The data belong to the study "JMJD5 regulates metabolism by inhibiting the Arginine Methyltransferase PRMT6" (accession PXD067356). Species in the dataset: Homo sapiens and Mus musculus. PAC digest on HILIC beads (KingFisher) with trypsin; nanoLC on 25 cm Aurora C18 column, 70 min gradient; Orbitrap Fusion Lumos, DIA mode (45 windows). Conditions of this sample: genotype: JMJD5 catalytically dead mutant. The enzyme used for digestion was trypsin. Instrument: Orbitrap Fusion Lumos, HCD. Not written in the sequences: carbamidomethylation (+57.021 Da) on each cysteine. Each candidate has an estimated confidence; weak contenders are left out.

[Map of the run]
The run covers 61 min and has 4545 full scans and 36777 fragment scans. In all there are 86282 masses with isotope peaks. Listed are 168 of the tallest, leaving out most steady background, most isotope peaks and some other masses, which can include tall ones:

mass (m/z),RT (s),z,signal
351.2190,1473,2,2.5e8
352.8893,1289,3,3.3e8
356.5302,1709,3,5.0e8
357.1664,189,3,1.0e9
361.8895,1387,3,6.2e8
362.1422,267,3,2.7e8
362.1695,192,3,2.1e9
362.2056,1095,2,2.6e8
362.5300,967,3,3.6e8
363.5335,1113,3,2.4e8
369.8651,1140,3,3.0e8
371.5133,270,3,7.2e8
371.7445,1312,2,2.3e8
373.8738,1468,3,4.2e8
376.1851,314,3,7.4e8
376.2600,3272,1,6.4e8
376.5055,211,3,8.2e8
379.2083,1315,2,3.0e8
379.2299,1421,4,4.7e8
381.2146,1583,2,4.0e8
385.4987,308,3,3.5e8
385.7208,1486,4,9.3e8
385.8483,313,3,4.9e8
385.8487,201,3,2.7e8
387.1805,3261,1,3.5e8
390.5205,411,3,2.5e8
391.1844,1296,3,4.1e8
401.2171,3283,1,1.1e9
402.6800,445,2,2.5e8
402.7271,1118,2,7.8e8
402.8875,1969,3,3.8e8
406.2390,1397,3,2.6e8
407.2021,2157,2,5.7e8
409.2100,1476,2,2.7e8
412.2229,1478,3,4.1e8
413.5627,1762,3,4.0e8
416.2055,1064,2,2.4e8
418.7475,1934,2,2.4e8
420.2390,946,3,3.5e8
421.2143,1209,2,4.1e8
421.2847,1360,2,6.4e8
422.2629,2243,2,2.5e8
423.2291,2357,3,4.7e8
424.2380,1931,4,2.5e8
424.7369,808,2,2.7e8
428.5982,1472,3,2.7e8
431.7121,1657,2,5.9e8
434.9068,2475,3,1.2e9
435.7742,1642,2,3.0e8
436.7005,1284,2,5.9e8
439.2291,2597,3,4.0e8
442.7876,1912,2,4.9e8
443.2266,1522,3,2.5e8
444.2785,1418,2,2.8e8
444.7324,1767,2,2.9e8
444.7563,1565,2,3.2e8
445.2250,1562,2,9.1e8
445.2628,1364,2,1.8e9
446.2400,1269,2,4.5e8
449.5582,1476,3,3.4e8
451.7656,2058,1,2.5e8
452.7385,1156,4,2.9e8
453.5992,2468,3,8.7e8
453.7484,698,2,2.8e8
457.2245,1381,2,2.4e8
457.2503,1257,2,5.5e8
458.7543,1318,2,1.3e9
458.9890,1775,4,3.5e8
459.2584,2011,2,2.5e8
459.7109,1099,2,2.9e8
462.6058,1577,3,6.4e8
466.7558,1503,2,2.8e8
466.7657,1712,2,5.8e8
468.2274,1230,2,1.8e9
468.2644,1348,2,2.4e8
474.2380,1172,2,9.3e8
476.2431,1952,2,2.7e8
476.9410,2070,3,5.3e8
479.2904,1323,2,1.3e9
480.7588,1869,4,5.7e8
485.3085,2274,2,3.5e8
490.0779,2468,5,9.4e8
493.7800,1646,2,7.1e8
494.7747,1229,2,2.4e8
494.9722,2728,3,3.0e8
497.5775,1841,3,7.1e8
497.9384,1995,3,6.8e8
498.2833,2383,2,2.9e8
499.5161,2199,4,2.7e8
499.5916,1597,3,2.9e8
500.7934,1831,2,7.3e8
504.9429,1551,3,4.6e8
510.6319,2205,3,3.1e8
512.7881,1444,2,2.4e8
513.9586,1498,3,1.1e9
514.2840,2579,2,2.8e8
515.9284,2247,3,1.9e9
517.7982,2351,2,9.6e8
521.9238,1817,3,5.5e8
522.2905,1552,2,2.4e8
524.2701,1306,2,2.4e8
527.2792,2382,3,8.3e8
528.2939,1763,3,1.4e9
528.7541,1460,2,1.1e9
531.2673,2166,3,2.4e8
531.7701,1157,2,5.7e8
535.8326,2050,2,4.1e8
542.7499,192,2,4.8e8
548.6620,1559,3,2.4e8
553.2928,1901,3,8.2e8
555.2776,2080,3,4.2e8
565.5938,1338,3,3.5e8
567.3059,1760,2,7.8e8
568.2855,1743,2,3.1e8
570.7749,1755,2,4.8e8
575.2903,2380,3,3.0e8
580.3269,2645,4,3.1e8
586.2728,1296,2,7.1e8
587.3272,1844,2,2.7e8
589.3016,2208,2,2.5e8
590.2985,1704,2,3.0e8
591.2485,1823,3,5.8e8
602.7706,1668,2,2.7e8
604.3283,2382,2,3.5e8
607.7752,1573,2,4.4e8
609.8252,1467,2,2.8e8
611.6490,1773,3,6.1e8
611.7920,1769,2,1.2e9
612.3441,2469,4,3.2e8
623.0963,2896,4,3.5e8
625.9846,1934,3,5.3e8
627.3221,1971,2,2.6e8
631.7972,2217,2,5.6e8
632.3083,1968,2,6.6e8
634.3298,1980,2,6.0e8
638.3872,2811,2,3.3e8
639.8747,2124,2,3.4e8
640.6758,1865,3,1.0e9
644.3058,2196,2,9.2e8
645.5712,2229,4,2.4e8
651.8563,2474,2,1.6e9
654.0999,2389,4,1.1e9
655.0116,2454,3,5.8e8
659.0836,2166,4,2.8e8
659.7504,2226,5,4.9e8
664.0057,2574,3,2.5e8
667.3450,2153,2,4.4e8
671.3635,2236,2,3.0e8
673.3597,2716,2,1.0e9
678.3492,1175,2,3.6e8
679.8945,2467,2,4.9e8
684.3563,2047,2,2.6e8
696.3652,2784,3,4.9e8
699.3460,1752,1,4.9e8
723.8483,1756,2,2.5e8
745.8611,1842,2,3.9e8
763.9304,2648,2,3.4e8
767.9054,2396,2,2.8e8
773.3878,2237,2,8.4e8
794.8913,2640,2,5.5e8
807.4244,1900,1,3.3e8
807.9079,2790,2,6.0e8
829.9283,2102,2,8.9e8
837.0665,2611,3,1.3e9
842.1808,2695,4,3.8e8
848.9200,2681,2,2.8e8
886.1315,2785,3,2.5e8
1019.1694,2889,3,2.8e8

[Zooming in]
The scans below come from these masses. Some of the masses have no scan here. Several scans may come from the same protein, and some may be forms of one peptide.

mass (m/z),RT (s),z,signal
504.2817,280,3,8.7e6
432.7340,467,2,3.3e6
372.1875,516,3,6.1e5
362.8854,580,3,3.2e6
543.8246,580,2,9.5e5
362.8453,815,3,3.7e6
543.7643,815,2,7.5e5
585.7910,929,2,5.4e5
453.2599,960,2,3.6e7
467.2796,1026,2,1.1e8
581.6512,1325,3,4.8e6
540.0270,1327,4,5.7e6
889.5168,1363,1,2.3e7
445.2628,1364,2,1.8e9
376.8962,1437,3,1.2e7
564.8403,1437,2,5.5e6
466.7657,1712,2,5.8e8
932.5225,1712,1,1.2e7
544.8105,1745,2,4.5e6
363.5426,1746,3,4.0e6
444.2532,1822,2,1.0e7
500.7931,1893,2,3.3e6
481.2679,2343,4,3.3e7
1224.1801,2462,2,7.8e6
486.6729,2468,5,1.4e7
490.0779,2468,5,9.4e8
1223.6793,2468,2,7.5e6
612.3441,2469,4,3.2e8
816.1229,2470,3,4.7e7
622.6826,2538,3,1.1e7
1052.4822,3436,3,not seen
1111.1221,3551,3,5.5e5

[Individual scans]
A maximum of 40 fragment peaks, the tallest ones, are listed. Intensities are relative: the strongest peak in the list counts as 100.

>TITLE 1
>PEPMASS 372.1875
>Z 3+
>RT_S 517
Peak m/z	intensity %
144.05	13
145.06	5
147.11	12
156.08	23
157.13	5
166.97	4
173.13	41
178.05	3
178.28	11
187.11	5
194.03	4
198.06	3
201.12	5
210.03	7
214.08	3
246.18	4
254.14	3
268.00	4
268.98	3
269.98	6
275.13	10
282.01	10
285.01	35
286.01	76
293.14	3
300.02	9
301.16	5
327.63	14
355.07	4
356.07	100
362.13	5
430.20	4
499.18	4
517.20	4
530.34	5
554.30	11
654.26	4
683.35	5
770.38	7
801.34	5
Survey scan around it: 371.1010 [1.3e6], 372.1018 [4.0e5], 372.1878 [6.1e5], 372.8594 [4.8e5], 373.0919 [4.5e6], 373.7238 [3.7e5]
Candidate: SLSGSEGNHVK (99%)
Peak assignments: 173.13: a2; 147.11: y1; 554.30: y5; 770.38: y7; 683.35: y6; 201.12: b2; 246.18: y2

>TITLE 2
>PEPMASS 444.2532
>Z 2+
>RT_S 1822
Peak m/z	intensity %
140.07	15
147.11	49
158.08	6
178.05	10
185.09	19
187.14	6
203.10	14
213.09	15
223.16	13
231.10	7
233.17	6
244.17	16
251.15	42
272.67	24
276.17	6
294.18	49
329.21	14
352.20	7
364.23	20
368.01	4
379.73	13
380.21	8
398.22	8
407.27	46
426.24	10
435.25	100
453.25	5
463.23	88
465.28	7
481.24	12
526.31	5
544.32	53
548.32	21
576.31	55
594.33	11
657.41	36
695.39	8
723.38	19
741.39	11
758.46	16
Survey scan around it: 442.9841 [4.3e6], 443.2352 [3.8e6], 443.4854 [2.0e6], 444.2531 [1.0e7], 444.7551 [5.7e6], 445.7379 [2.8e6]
Candidate: ETLHLFK (99%)
Peak assignments: 435.25: precursor-H2O++; 463.23: b4-H2O; 576.31: b5-H2O; 544.32: y4; 147.11: y1; 294.18: y2; 407.27: y3; 251.15: int LH; 657.41: y5; 272.67: y4++; 364.23: int LHL; 723.38: b6-H2O; 758.46: y6; 213.09: b2-H2O; 329.21: y5++; 203.10: a2; 223.16: int LH-CO; 379.73: y6++; 481.24: b4; 594.33: b5; 741.39: b6; 398.22: int HLF; 231.10: b2; 352.20: int TLH; 465.28: int TLHL; 276.17: y2-H2O; 453.25: a4; 526.31: y4-H2O

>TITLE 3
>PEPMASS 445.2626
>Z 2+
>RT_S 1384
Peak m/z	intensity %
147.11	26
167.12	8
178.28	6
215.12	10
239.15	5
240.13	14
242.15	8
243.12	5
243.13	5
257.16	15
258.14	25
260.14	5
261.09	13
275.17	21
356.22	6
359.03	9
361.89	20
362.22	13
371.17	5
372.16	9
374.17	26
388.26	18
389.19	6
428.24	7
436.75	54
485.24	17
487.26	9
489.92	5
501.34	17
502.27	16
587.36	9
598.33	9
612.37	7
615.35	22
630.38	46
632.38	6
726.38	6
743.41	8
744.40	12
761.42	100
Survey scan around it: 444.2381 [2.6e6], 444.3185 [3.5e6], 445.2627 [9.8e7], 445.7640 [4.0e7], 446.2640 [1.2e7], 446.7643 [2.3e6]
Candidate: KMELLQK (99%)
Peak assignments: 761.42: y6; 436.75: precursor-NH3++; 630.38: y5; 147.11: y1; 374.17: int MEL; 258.14: y2-NH3; 615.35: b5; 275.17: y2; 388.26: y3; 501.34: y4; 485.24: b4-NH3; 502.27: b4; 257.16: y2-H2O; 261.09: int ME; 744.40: y6-NH3; 487.26: int MELL; 598.33: b5-NH3; 372.16: b3-NH3; 587.36: a5; 743.41: b6; 242.15: int LQ; 612.37: y5-H2O; 356.22: int ELL; 389.19: b3; 726.38: b6-NH3; 371.17: b3-H2O; 243.12: b2-NH3; 260.14: b2; 243.13: int EL

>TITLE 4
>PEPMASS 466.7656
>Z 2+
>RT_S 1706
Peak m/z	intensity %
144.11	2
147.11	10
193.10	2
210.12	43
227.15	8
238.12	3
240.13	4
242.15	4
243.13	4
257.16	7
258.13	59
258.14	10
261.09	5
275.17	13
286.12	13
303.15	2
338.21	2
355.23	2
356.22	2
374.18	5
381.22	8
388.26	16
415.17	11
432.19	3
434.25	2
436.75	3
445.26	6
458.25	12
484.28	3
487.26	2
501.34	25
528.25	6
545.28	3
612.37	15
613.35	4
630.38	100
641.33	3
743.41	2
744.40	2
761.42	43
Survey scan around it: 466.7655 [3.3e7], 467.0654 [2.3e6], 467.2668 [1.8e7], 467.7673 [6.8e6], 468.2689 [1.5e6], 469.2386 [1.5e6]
Relative to scan 3, this peptide measures about 43.01 Da heavier. The peaks in common include scan 3's y1, y2, y3, y4, y5 and y6. Shifted by that mass: that scan's b2 to 303.15, b3 to 432.19, b4 to 545.28.
Candidate: (carb)-KMELLQK (90%)
Peak assignments: 630.38: y5; 761.42: y6; 501.34: y4; 388.26: y3; 612.37: y5-H2O; 286.12: b2-NH3; 275.17: y2; 458.25: precursor-NH3++; 415.17: b3-NH3; 147.11: y1; 258.14: y2-NH3; 381.22: y6++; 257.16: y2-H2O; 528.25: b4-NH3; 374.18: int MEL; 261.09: int ME; 613.35: y5-NH3; 242.15: int LQ; 243.13: int EL; 432.19: b3; 641.33: b5-NH3; 545.28: b4; 484.28: int ELLQ; 356.22: int ELL; 355.23: int LLQ; 744.40: y6-NH3; 303.15: b2; 338.21: int ELL-H2O; 487.26: int MELL; 743.41: y6-H2O; 144.11: a1

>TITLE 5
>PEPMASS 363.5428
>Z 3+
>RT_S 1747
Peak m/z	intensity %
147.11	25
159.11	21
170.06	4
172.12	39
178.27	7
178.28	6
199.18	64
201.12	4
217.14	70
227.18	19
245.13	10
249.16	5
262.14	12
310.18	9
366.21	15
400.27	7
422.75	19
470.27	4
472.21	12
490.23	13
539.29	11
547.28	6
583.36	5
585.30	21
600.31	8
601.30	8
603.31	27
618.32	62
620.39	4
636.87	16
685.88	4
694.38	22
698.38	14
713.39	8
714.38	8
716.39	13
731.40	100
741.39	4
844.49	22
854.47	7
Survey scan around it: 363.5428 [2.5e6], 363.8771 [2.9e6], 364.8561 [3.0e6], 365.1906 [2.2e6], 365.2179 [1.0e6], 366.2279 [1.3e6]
Candidate: MLLLAREDK (99%)
Peak assignments: 731.40: y6; 217.14: a2; 199.18: int LL-CO; 618.32: y5; 147.11: y1; 844.49: y7; 422.75: y7++; 227.18: int LL; 366.21: y6++; 262.14: y2; 472.21: int ARED; 245.13: b2; 713.39: y6-H2O; 714.38: y6-NH3; 601.30: y5-NH3; 600.31: y5-H2O; 547.28: y4; 470.27: int LARE

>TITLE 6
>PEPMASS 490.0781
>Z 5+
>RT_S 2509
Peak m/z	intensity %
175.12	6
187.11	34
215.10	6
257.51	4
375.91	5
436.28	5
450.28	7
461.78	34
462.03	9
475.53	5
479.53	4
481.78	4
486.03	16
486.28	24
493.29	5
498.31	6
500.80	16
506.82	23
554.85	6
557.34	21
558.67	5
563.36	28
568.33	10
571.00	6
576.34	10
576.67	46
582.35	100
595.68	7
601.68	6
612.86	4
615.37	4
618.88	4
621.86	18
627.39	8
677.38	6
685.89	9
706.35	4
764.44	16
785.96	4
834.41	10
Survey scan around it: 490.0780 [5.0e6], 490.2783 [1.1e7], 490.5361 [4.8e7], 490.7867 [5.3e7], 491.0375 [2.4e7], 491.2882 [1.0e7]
Candidate: FIAHVPVPSQQEIEEALVRRK (90%)
Peak assignments: 557.34: y9++; 621.86: y10++; 500.80: y8++; 764.44: b7; 568.33: b5; 685.89: y11++; 677.38: y11-NH3++; 436.28: y7++; 612.86: y10-H2O++

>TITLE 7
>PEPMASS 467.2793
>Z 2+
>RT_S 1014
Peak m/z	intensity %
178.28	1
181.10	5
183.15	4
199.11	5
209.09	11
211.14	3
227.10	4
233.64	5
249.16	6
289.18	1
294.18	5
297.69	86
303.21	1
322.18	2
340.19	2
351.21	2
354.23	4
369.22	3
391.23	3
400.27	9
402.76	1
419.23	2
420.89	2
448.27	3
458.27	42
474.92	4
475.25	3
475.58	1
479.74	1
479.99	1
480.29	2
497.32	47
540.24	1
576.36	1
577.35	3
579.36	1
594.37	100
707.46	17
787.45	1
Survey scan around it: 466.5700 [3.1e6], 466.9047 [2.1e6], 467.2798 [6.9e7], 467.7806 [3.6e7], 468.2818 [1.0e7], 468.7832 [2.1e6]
Candidate: EPLPPPRK (99%)
Peak assignments: 594.37: y5; 297.69: y5++; 497.32: y4; 458.27: precursor-H2O++; 707.46: y6; 209.09: b2-H2O; 400.27: y3; 249.16: y4++; 199.11: a2; 183.15: int PL-CO; 354.23: y6++; 227.10: b2; 577.35: y5-NH3; 448.27: int PPPR; 211.14: int PL; 340.19: b3; 322.18: b3-H2O; 419.23: b4-H2O; 351.21: int PPR; 480.29: y4-NH3; 787.45: b7; 402.76: y7++; 289.18: y5-NH3++; 303.21: y2

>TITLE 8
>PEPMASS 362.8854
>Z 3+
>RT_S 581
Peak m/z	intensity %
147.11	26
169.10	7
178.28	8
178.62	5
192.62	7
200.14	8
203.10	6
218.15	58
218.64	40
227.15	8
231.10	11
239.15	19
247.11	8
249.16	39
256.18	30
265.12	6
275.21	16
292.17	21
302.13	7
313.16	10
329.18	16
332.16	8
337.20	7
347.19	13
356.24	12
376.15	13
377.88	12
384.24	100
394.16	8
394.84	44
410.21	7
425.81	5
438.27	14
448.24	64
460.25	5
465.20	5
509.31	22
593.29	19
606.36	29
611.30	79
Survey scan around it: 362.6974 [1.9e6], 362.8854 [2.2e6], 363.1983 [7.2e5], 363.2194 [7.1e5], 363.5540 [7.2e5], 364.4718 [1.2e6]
Candidate: VRQPPAYKK (99%)
Peak assignments: 384.24: b3; 256.18: b2; 606.36: y5; 147.11: y1; 509.31: y4; 239.15: b2-NH3; 275.21: y2; 438.27: y3; 356.24: a3; 332.16: int PAY; 192.62: b3++; 460.25: int PAYK

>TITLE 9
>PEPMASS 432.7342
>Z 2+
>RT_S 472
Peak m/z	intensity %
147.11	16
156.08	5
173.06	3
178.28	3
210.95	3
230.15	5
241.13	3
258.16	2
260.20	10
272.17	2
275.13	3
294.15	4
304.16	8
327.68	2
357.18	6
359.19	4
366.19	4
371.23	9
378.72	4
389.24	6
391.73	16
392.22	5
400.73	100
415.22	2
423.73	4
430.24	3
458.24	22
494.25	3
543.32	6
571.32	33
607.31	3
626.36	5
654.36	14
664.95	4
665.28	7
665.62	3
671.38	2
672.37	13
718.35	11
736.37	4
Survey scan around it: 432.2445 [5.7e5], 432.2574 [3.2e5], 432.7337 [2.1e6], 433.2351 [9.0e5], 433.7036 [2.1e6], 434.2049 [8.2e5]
Candidate: TRAELM(ox)K (95%)
Peak assignments: 400.73: precursor-CH4SO++; 571.32: b5; 458.24: b4; 147.11: y1; 654.36: b6-CH4SO; 718.35: b6; 304.16: y5++; 543.32: a5; 230.15: y2-CH4SO; 423.73: precursor-H2O++; 294.15: y2; 241.13: b2-NH3; 430.24: a4; 607.31: y5; 258.16: b2

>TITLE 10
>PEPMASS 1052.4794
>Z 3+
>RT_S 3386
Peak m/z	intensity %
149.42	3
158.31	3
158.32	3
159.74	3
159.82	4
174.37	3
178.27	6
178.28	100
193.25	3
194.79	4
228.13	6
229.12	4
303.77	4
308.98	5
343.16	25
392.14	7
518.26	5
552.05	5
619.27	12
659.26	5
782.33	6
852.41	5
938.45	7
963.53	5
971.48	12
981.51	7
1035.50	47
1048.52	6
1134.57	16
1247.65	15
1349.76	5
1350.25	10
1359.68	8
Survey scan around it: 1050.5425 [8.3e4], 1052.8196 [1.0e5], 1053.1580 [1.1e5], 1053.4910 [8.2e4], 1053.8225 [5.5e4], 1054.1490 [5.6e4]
Candidate: (carb)-AIDFEYYGYLDEDDGVIVPLEQEYEK (35%)
Peak assignments: 1035.50: y8; 343.16: b3; 1134.57: y9; 1247.65: y10; 619.27: b5; 938.45: y7; 392.14: int DFE; 782.33: b6; 228.13: b2; 518.26: y8++

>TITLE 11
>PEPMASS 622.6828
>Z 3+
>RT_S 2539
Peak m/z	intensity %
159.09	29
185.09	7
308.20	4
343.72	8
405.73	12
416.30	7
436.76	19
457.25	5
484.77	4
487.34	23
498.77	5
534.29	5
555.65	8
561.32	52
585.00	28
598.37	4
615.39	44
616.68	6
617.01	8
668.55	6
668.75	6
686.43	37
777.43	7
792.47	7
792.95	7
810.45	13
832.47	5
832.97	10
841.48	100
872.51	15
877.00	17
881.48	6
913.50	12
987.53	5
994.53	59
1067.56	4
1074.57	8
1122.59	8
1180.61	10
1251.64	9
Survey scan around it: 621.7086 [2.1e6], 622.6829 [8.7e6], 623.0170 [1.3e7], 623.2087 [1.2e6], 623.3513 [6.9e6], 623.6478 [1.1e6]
Candidate: (ac)-AAPLRIQSDWAQALRK (99%)
Peak assignments: 841.48: y14++; 994.53: b9; 561.32: y14+++; 615.39: y5; 686.43: y6; 159.09: W immonium; 585.00: y15+++; 487.34: y4; 436.76: y7++; 877.00: y15++; 872.51: y7; 832.97: y14-NH3++; 1180.61: b10; 1251.64: b11; 617.01: precursor-NH3+++; 1074.57: y9; 343.72: y6++; 416.30: y3; 792.95: y13++; 792.47: b7; 185.09: b2; 616.68: precursor-H2O+++; 832.47: y14-H2O++; 987.53: y8; 598.37: y5-NH3; 308.20: y5++

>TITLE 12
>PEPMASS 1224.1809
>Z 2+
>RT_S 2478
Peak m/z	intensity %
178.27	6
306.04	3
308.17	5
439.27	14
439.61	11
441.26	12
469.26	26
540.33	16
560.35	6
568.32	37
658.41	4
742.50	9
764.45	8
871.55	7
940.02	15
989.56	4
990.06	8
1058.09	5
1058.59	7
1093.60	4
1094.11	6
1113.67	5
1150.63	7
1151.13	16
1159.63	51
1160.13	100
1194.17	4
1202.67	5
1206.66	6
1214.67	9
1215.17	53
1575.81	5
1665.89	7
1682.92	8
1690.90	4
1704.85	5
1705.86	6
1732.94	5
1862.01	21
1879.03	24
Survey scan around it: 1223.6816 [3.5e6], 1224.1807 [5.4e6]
Candidate: FIAHVPVPSQQEIEEALVRRK picked at isotope +1 (90%)
Peak assignments: 1215.17: precursor-NH3++; 568.32: b5; 469.26: b4; 1879.03: y16; 1862.01: y16-NH3; 540.33: a5; 1151.13: b20++ 13C; 940.02: y16++; 441.26: a4; 1214.67: precursor-H2O++; 742.50: y6; 1682.92: y14; 990.06: y17++ 13C; 764.45: b7; 1150.63: b20++; 1058.59: y18++ 13C; 871.55: y7; 1665.89: y14-NH3; 1094.11: y19++ 13C; 1705.86: b15 13C; 1704.85: b15; 1113.67: y9; 1575.81: b14; 308.17: int AHV; 1058.09: y18++; 1093.60: y19++; 989.56: y17++

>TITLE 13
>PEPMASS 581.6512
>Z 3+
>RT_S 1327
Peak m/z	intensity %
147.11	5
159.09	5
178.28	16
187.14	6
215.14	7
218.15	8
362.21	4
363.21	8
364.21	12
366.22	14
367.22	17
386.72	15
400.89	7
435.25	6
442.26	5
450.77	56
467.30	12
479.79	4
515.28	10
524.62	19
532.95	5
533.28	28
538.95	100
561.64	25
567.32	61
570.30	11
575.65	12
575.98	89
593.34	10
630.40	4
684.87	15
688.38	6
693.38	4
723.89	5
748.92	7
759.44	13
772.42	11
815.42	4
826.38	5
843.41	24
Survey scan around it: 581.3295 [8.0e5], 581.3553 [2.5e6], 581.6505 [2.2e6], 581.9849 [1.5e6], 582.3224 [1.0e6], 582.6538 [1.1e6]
Candidate: none found

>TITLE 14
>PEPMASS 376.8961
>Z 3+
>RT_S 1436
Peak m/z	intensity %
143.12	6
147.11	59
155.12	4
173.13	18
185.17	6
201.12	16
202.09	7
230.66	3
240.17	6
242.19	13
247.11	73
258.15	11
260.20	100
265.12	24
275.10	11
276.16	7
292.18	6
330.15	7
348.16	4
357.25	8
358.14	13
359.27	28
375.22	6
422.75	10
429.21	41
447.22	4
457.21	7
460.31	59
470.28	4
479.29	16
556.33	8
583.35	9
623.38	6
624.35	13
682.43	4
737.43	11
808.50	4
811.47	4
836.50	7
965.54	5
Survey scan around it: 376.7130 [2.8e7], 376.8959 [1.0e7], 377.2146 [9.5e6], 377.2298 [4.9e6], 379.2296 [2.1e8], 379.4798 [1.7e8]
Candidate: (carb)-KLRAELVEK (90%)
Peak assignments: 147.11: y1; 479.29: y8++; 624.35: b5-NH3; 258.15: y2-H2O; 737.43: b6-NH3; 422.75: y7++; 276.16: y2; 836.50: b7-NH3; 375.22: y3; 965.54: b8-NH3

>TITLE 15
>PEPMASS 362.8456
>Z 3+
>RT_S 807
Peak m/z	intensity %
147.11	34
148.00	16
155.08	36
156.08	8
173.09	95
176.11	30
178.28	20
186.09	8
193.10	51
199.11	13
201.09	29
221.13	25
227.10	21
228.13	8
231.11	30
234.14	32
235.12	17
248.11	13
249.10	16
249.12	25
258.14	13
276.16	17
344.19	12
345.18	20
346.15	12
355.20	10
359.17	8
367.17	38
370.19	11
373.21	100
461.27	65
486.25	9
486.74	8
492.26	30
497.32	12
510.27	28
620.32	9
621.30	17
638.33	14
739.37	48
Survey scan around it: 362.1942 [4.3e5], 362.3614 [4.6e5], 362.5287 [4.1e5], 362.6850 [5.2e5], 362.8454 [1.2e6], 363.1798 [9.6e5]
Candidate: AEFTQHPEK (99%)
Peak assignments: 373.21: y3; 173.09: a2; 739.37: y6; 367.17: int TQH; 147.11: y1; 231.11: int FT-H2O; 492.26: y4-H2O; 201.09: b2; 510.27: y4; 249.12: int FT; 221.13: int FT-CO; 227.10: int PE; 621.30: y5-NH3; 276.16: y2; 235.12: int HP; 638.33: y5; 199.11: int PE-CO; 258.14: y2-H2O; 370.19: y6++; 355.20: y3-H2O; 620.32: y5-H2O

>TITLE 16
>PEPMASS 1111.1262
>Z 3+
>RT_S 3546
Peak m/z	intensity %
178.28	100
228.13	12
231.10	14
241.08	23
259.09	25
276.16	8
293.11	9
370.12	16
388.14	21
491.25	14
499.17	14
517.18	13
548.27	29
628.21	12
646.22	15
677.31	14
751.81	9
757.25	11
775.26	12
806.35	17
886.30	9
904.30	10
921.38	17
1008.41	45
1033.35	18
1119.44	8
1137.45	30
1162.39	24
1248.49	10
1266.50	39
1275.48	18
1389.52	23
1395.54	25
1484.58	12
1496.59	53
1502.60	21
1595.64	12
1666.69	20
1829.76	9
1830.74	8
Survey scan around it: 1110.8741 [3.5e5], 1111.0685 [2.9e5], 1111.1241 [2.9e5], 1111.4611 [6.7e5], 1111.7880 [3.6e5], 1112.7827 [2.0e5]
Candidate: EEEEEEEEEINIYAVTEEESDEEGSQEK (99%)
Peak assignments: 1496.59: y13; 1008.41: y9; 1266.50: y11; 1137.45: y10; 548.27: y5; 259.09: b2; 1395.54: y12; 1162.39: b9; 1389.52: b11; 241.08: b2-H2O; 388.14: b3; 1502.60: b12; 1666.69: y15; 1275.48: b10; 1033.35: b8; 921.38: y8; 806.35: y7; 370.12: b3-H2O; 646.22: b5; 677.31: y6; 231.10: a2; 491.25: y4; 499.17: b4-H2O; 517.18: b4; 1595.64: y14; 775.26: b6; 628.21: b5-H2O; 1484.58: b12-H2O; 228.13: int IN; 757.25: b6-H2O; 904.30: b7; 1248.49: y11-H2O; 1829.76: y16; 886.30: b7-H2O; 1119.44: y10-H2O; 276.16: y2

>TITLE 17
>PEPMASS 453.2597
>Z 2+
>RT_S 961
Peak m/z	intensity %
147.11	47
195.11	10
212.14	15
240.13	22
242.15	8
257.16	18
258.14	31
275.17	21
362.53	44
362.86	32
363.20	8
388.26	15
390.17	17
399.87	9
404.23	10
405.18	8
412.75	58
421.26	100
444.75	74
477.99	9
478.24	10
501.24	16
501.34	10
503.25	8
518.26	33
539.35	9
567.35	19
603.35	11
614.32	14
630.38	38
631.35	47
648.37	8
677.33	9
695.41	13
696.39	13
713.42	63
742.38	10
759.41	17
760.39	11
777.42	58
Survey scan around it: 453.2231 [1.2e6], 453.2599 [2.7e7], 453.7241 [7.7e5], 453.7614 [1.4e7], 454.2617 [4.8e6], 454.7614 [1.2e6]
Relative to scan 3, the neutral mass is about 15.99 Da heavier. Recurring here: that scan's y1, y2, y3, y4 and y5. Moved by the same mass: that scan's b3 to 405.18, b4 to 518.26, b5 to 631.35, b6 to 759.41, y6 to 777.42.
Candidate: KM(ox)ELLQK (99%)
Peak assignments: 421.26: precursor-CH4SO++; 444.75: precursor-NH3++; 713.42: y6-CH4SO; 777.42: y6; 147.11: y1; 631.35: b5; 630.38: y5; 518.26: b4; 258.14: y2-NH3; 275.17: y2; 567.35: b5-CH4SO; 257.16: y2-H2O; 759.41: b6; 390.17: int M(ox)EL; 501.24: b4-NH3; 388.26: y3; 212.14: b2-CH4SO; 614.32: b5-NH3; 695.41: b6-CH4SO; 760.39: y6-NH3; 603.35: a5; 501.34: y4; 742.38: b6-NH3; 503.25: int M(ox)ELL; 242.15: int LQ; 405.18: b3

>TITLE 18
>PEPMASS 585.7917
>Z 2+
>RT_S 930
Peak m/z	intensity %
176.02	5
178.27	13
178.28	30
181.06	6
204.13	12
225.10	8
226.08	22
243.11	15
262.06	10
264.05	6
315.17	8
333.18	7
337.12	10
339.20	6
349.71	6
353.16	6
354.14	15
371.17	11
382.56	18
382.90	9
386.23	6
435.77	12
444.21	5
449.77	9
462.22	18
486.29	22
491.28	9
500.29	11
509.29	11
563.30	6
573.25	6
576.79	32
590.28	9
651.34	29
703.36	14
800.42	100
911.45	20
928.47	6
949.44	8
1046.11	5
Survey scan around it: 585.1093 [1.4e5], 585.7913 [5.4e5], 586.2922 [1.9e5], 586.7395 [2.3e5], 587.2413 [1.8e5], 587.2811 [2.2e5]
Candidate: QNQPLQEEGK (99%)
Peak assignments: 800.42: y7; 576.79: precursor-H2O++; 226.08: b2-NH3; 911.45: y8-NH3; 462.22: y4; 243.11: b2; 354.14: b3-NH3; 703.36: y6; 204.13: y2; 371.17: b3; 590.28: y5; 949.44: b8-H2O; 225.10: b2-H2O; 315.17: y3-H2O; 333.18: y3; 928.47: y8; 573.25: y5-NH3; 353.16: b3-H2O; 339.20: int QPL; 563.30: b5-H2O; 444.21: y4-H2O

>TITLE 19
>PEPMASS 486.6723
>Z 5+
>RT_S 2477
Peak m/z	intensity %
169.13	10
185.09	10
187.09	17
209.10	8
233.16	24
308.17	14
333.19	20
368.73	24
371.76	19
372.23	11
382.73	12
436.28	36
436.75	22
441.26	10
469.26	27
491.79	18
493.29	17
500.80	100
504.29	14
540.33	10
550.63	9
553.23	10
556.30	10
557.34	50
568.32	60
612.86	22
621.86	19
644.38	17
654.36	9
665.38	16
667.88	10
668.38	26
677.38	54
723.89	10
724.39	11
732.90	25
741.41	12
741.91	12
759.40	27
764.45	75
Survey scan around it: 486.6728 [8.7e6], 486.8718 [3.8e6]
Compared with scan 6, the neutral mass is about 17.03 Da lighter. Shared peaks include scan 6's b5, b7, y7++, y8++, y9++ and y10++. Moved by the same mass, divided by the ion's charge: that scan's y11++ to 677.38.
Candidate: FIAHVPVPSQQ(-nh3)EIEEALVRRK (70%)
Peak assignments: 500.80: y8++; 764.45: b7; 568.32: b5; 677.38: y11++; 557.34: y9++; 436.28: y7++; 469.26: b4; 668.38: y11-H2O++; 732.90: y12-NH3++; 233.16: a2; 612.86: y10-H2O++; 333.19: b6++; 371.76: y6++; 621.86: y10++; 491.79: y8-H2O++; 665.38: b6; 308.17: int AHV; 741.91: y12++ 13C; 382.73: b7++; 741.41: y12++; 185.09: int PS; 441.26: a4; 553.23: int PSQQ(-nh3)E; 540.33: a5; 654.36: y17+++; 209.10: int AH

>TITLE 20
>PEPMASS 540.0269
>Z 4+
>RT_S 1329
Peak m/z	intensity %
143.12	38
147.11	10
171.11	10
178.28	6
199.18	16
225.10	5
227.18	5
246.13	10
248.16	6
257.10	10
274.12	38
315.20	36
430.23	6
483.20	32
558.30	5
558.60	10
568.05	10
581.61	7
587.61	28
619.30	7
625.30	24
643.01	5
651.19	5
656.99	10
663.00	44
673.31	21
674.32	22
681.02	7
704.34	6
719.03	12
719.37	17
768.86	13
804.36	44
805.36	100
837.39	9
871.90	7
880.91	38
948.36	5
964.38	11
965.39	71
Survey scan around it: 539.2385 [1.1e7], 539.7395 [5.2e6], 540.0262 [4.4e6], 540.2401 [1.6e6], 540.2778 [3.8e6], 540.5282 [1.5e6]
Candidate: AVIISHECTRTQNVYHTK (90%)
Peak assignments: 663.00: y16+++; 880.91: y14++; 143.12: a2; 587.61: y14+++; 625.30: y15+++; 768.86: y12++; 558.60: y13+++; 171.11: b2; 147.11: y1; 837.39: y13++; 871.90: y14-H2O++; 248.16: y2; 704.34: y11++
Probably mixed in: ICMNEDPAK [z=2] - 274.12: b2; 315.20: y3; 430.23: y4; 673.31: y6; 804.36: y7; 964.38: y8

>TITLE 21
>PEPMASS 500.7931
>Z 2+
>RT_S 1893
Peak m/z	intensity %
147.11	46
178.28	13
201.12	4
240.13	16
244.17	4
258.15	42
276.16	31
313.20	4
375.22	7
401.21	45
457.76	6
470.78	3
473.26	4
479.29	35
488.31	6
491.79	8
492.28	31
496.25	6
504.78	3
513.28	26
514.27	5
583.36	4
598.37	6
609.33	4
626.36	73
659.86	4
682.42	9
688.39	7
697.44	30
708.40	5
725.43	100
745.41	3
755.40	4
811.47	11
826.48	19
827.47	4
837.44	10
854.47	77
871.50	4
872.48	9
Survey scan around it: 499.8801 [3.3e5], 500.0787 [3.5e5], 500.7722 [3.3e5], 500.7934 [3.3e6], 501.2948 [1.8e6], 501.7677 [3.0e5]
Relative to scan 14, this peptide measures about 128.09 Da lighter. The peaks in common include scan 14's y1, y2 and y3.
Candidate: (carb)-LRAELVEK (90%)
Peak assignments: 725.43: b6; 854.47: b7; 626.36: b5; 147.11: y1; 258.15: y2-H2O; 276.16: y2; 492.28: precursor-NH3++; 697.44: a6; 513.28: b4; 826.48: y7-H2O; 837.44: b7-NH3; 491.79: precursor-H2O++; 375.22: y3; 688.39: y6; 488.31: y4; 496.25: b4-NH3; 598.37: a5; 708.40: b6-NH3; 827.47: y7-NH3; 313.20: b2; 609.33: b5-NH3

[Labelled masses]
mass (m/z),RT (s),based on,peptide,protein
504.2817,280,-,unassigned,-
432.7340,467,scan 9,TRAELM(ox)K,ISY1
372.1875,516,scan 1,SLSGSEGNHVK,ARHGAP20
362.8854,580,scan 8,VRQPPAYKK,STIL
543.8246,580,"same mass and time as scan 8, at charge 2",VRQPPAYKK,STIL
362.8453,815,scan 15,AEFTQHPEK,STIL
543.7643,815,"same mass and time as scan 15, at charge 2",AEFTQHPEK,STIL
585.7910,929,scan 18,QNQPLQEEGK,ARHGAP20
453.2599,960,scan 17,KM(ox)ELLQK,ISY1
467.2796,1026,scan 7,EPLPPPRK,ISY1
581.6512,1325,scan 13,unassigned,-
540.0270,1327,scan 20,AVIISHECTRTQNVYHTK,STIL
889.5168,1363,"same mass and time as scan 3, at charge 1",KMELLQK,ISY1
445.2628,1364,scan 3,KMELLQK,ISY1
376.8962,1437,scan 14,(carb)-KLRAELVEK,ISY1
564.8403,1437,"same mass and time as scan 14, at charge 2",(carb)-KLRAELVEK,ISY1
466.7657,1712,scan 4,(carb)-KMELLQK,ISY1
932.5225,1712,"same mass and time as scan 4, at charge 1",(carb)-KMELLQK,ISY1
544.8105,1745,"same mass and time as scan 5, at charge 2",MLLLAREDK,PAAF1
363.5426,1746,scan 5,MLLLAREDK,PAAF1
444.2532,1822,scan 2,ETLHLFK,STIL
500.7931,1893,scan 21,(carb)-LRAELVEK,ISY1
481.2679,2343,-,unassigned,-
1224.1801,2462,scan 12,FIAHVPVPSQQEIEEALVRRK picked at isotope +1,ISY1
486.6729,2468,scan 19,FIAHVPVPSQQ(-nh3)EIEEALVRRK (uncertain),"ISY1, if the peptide is right"
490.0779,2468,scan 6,FIAHVPVPSQQEIEEALVRRK,ISY1
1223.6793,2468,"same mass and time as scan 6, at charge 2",FIAHVPVPSQQEIEEALVRRK,ISY1
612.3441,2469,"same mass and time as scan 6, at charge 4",FIAHVPVPSQQEIEEALVRRK,ISY1
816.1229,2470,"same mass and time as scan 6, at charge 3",FIAHVPVPSQQEIEEALVRRK,ISY1
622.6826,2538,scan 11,(ac)-AAPLRIQSDWAQALRK,PAAF1
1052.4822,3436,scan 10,(carb)-AIDFEYYGYLDEDDGVIVPLEQEYEK (only a guess),"ISY1, if the peptide is right"
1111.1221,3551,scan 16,EEEEEEEEEINIYAVTEEESDEEGSQEK,ISY1

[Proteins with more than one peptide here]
- Scans 1 and 18: 2 peptides of Rho GTPase-activating protein 20 (ARHGAP20, Q9P2F6). These scans cover residues 745-754 and 781-791 of its 1191 residues.
- Scans 2, 8, 15 and 20: 4 peptides of SCL-interrupting locus protein (STIL, Q15468). These scans cover residues 335-341, 505-513, 963-980 and 1235-1243 of its 1287 residues.
- Scans 3, 4, 6, 7, 9, 12, 14, 16, 17 and 21: 7 peptides of Pre-mRNA-splicing factor ISY1 homolog (ISY1, Q9ULR0). These scans cover residues 139-153, 180-188, 203-230 and 239-266 of its 285 residues. Scans 10 and 19 may belong here too.
- Scans 5 and 11: 2 peptides of Proteasomal ATPase-associated factor 1 (PAAF1, Q9BRP4). These scans cover residues 2-17 and 253-261 of its 392 residues.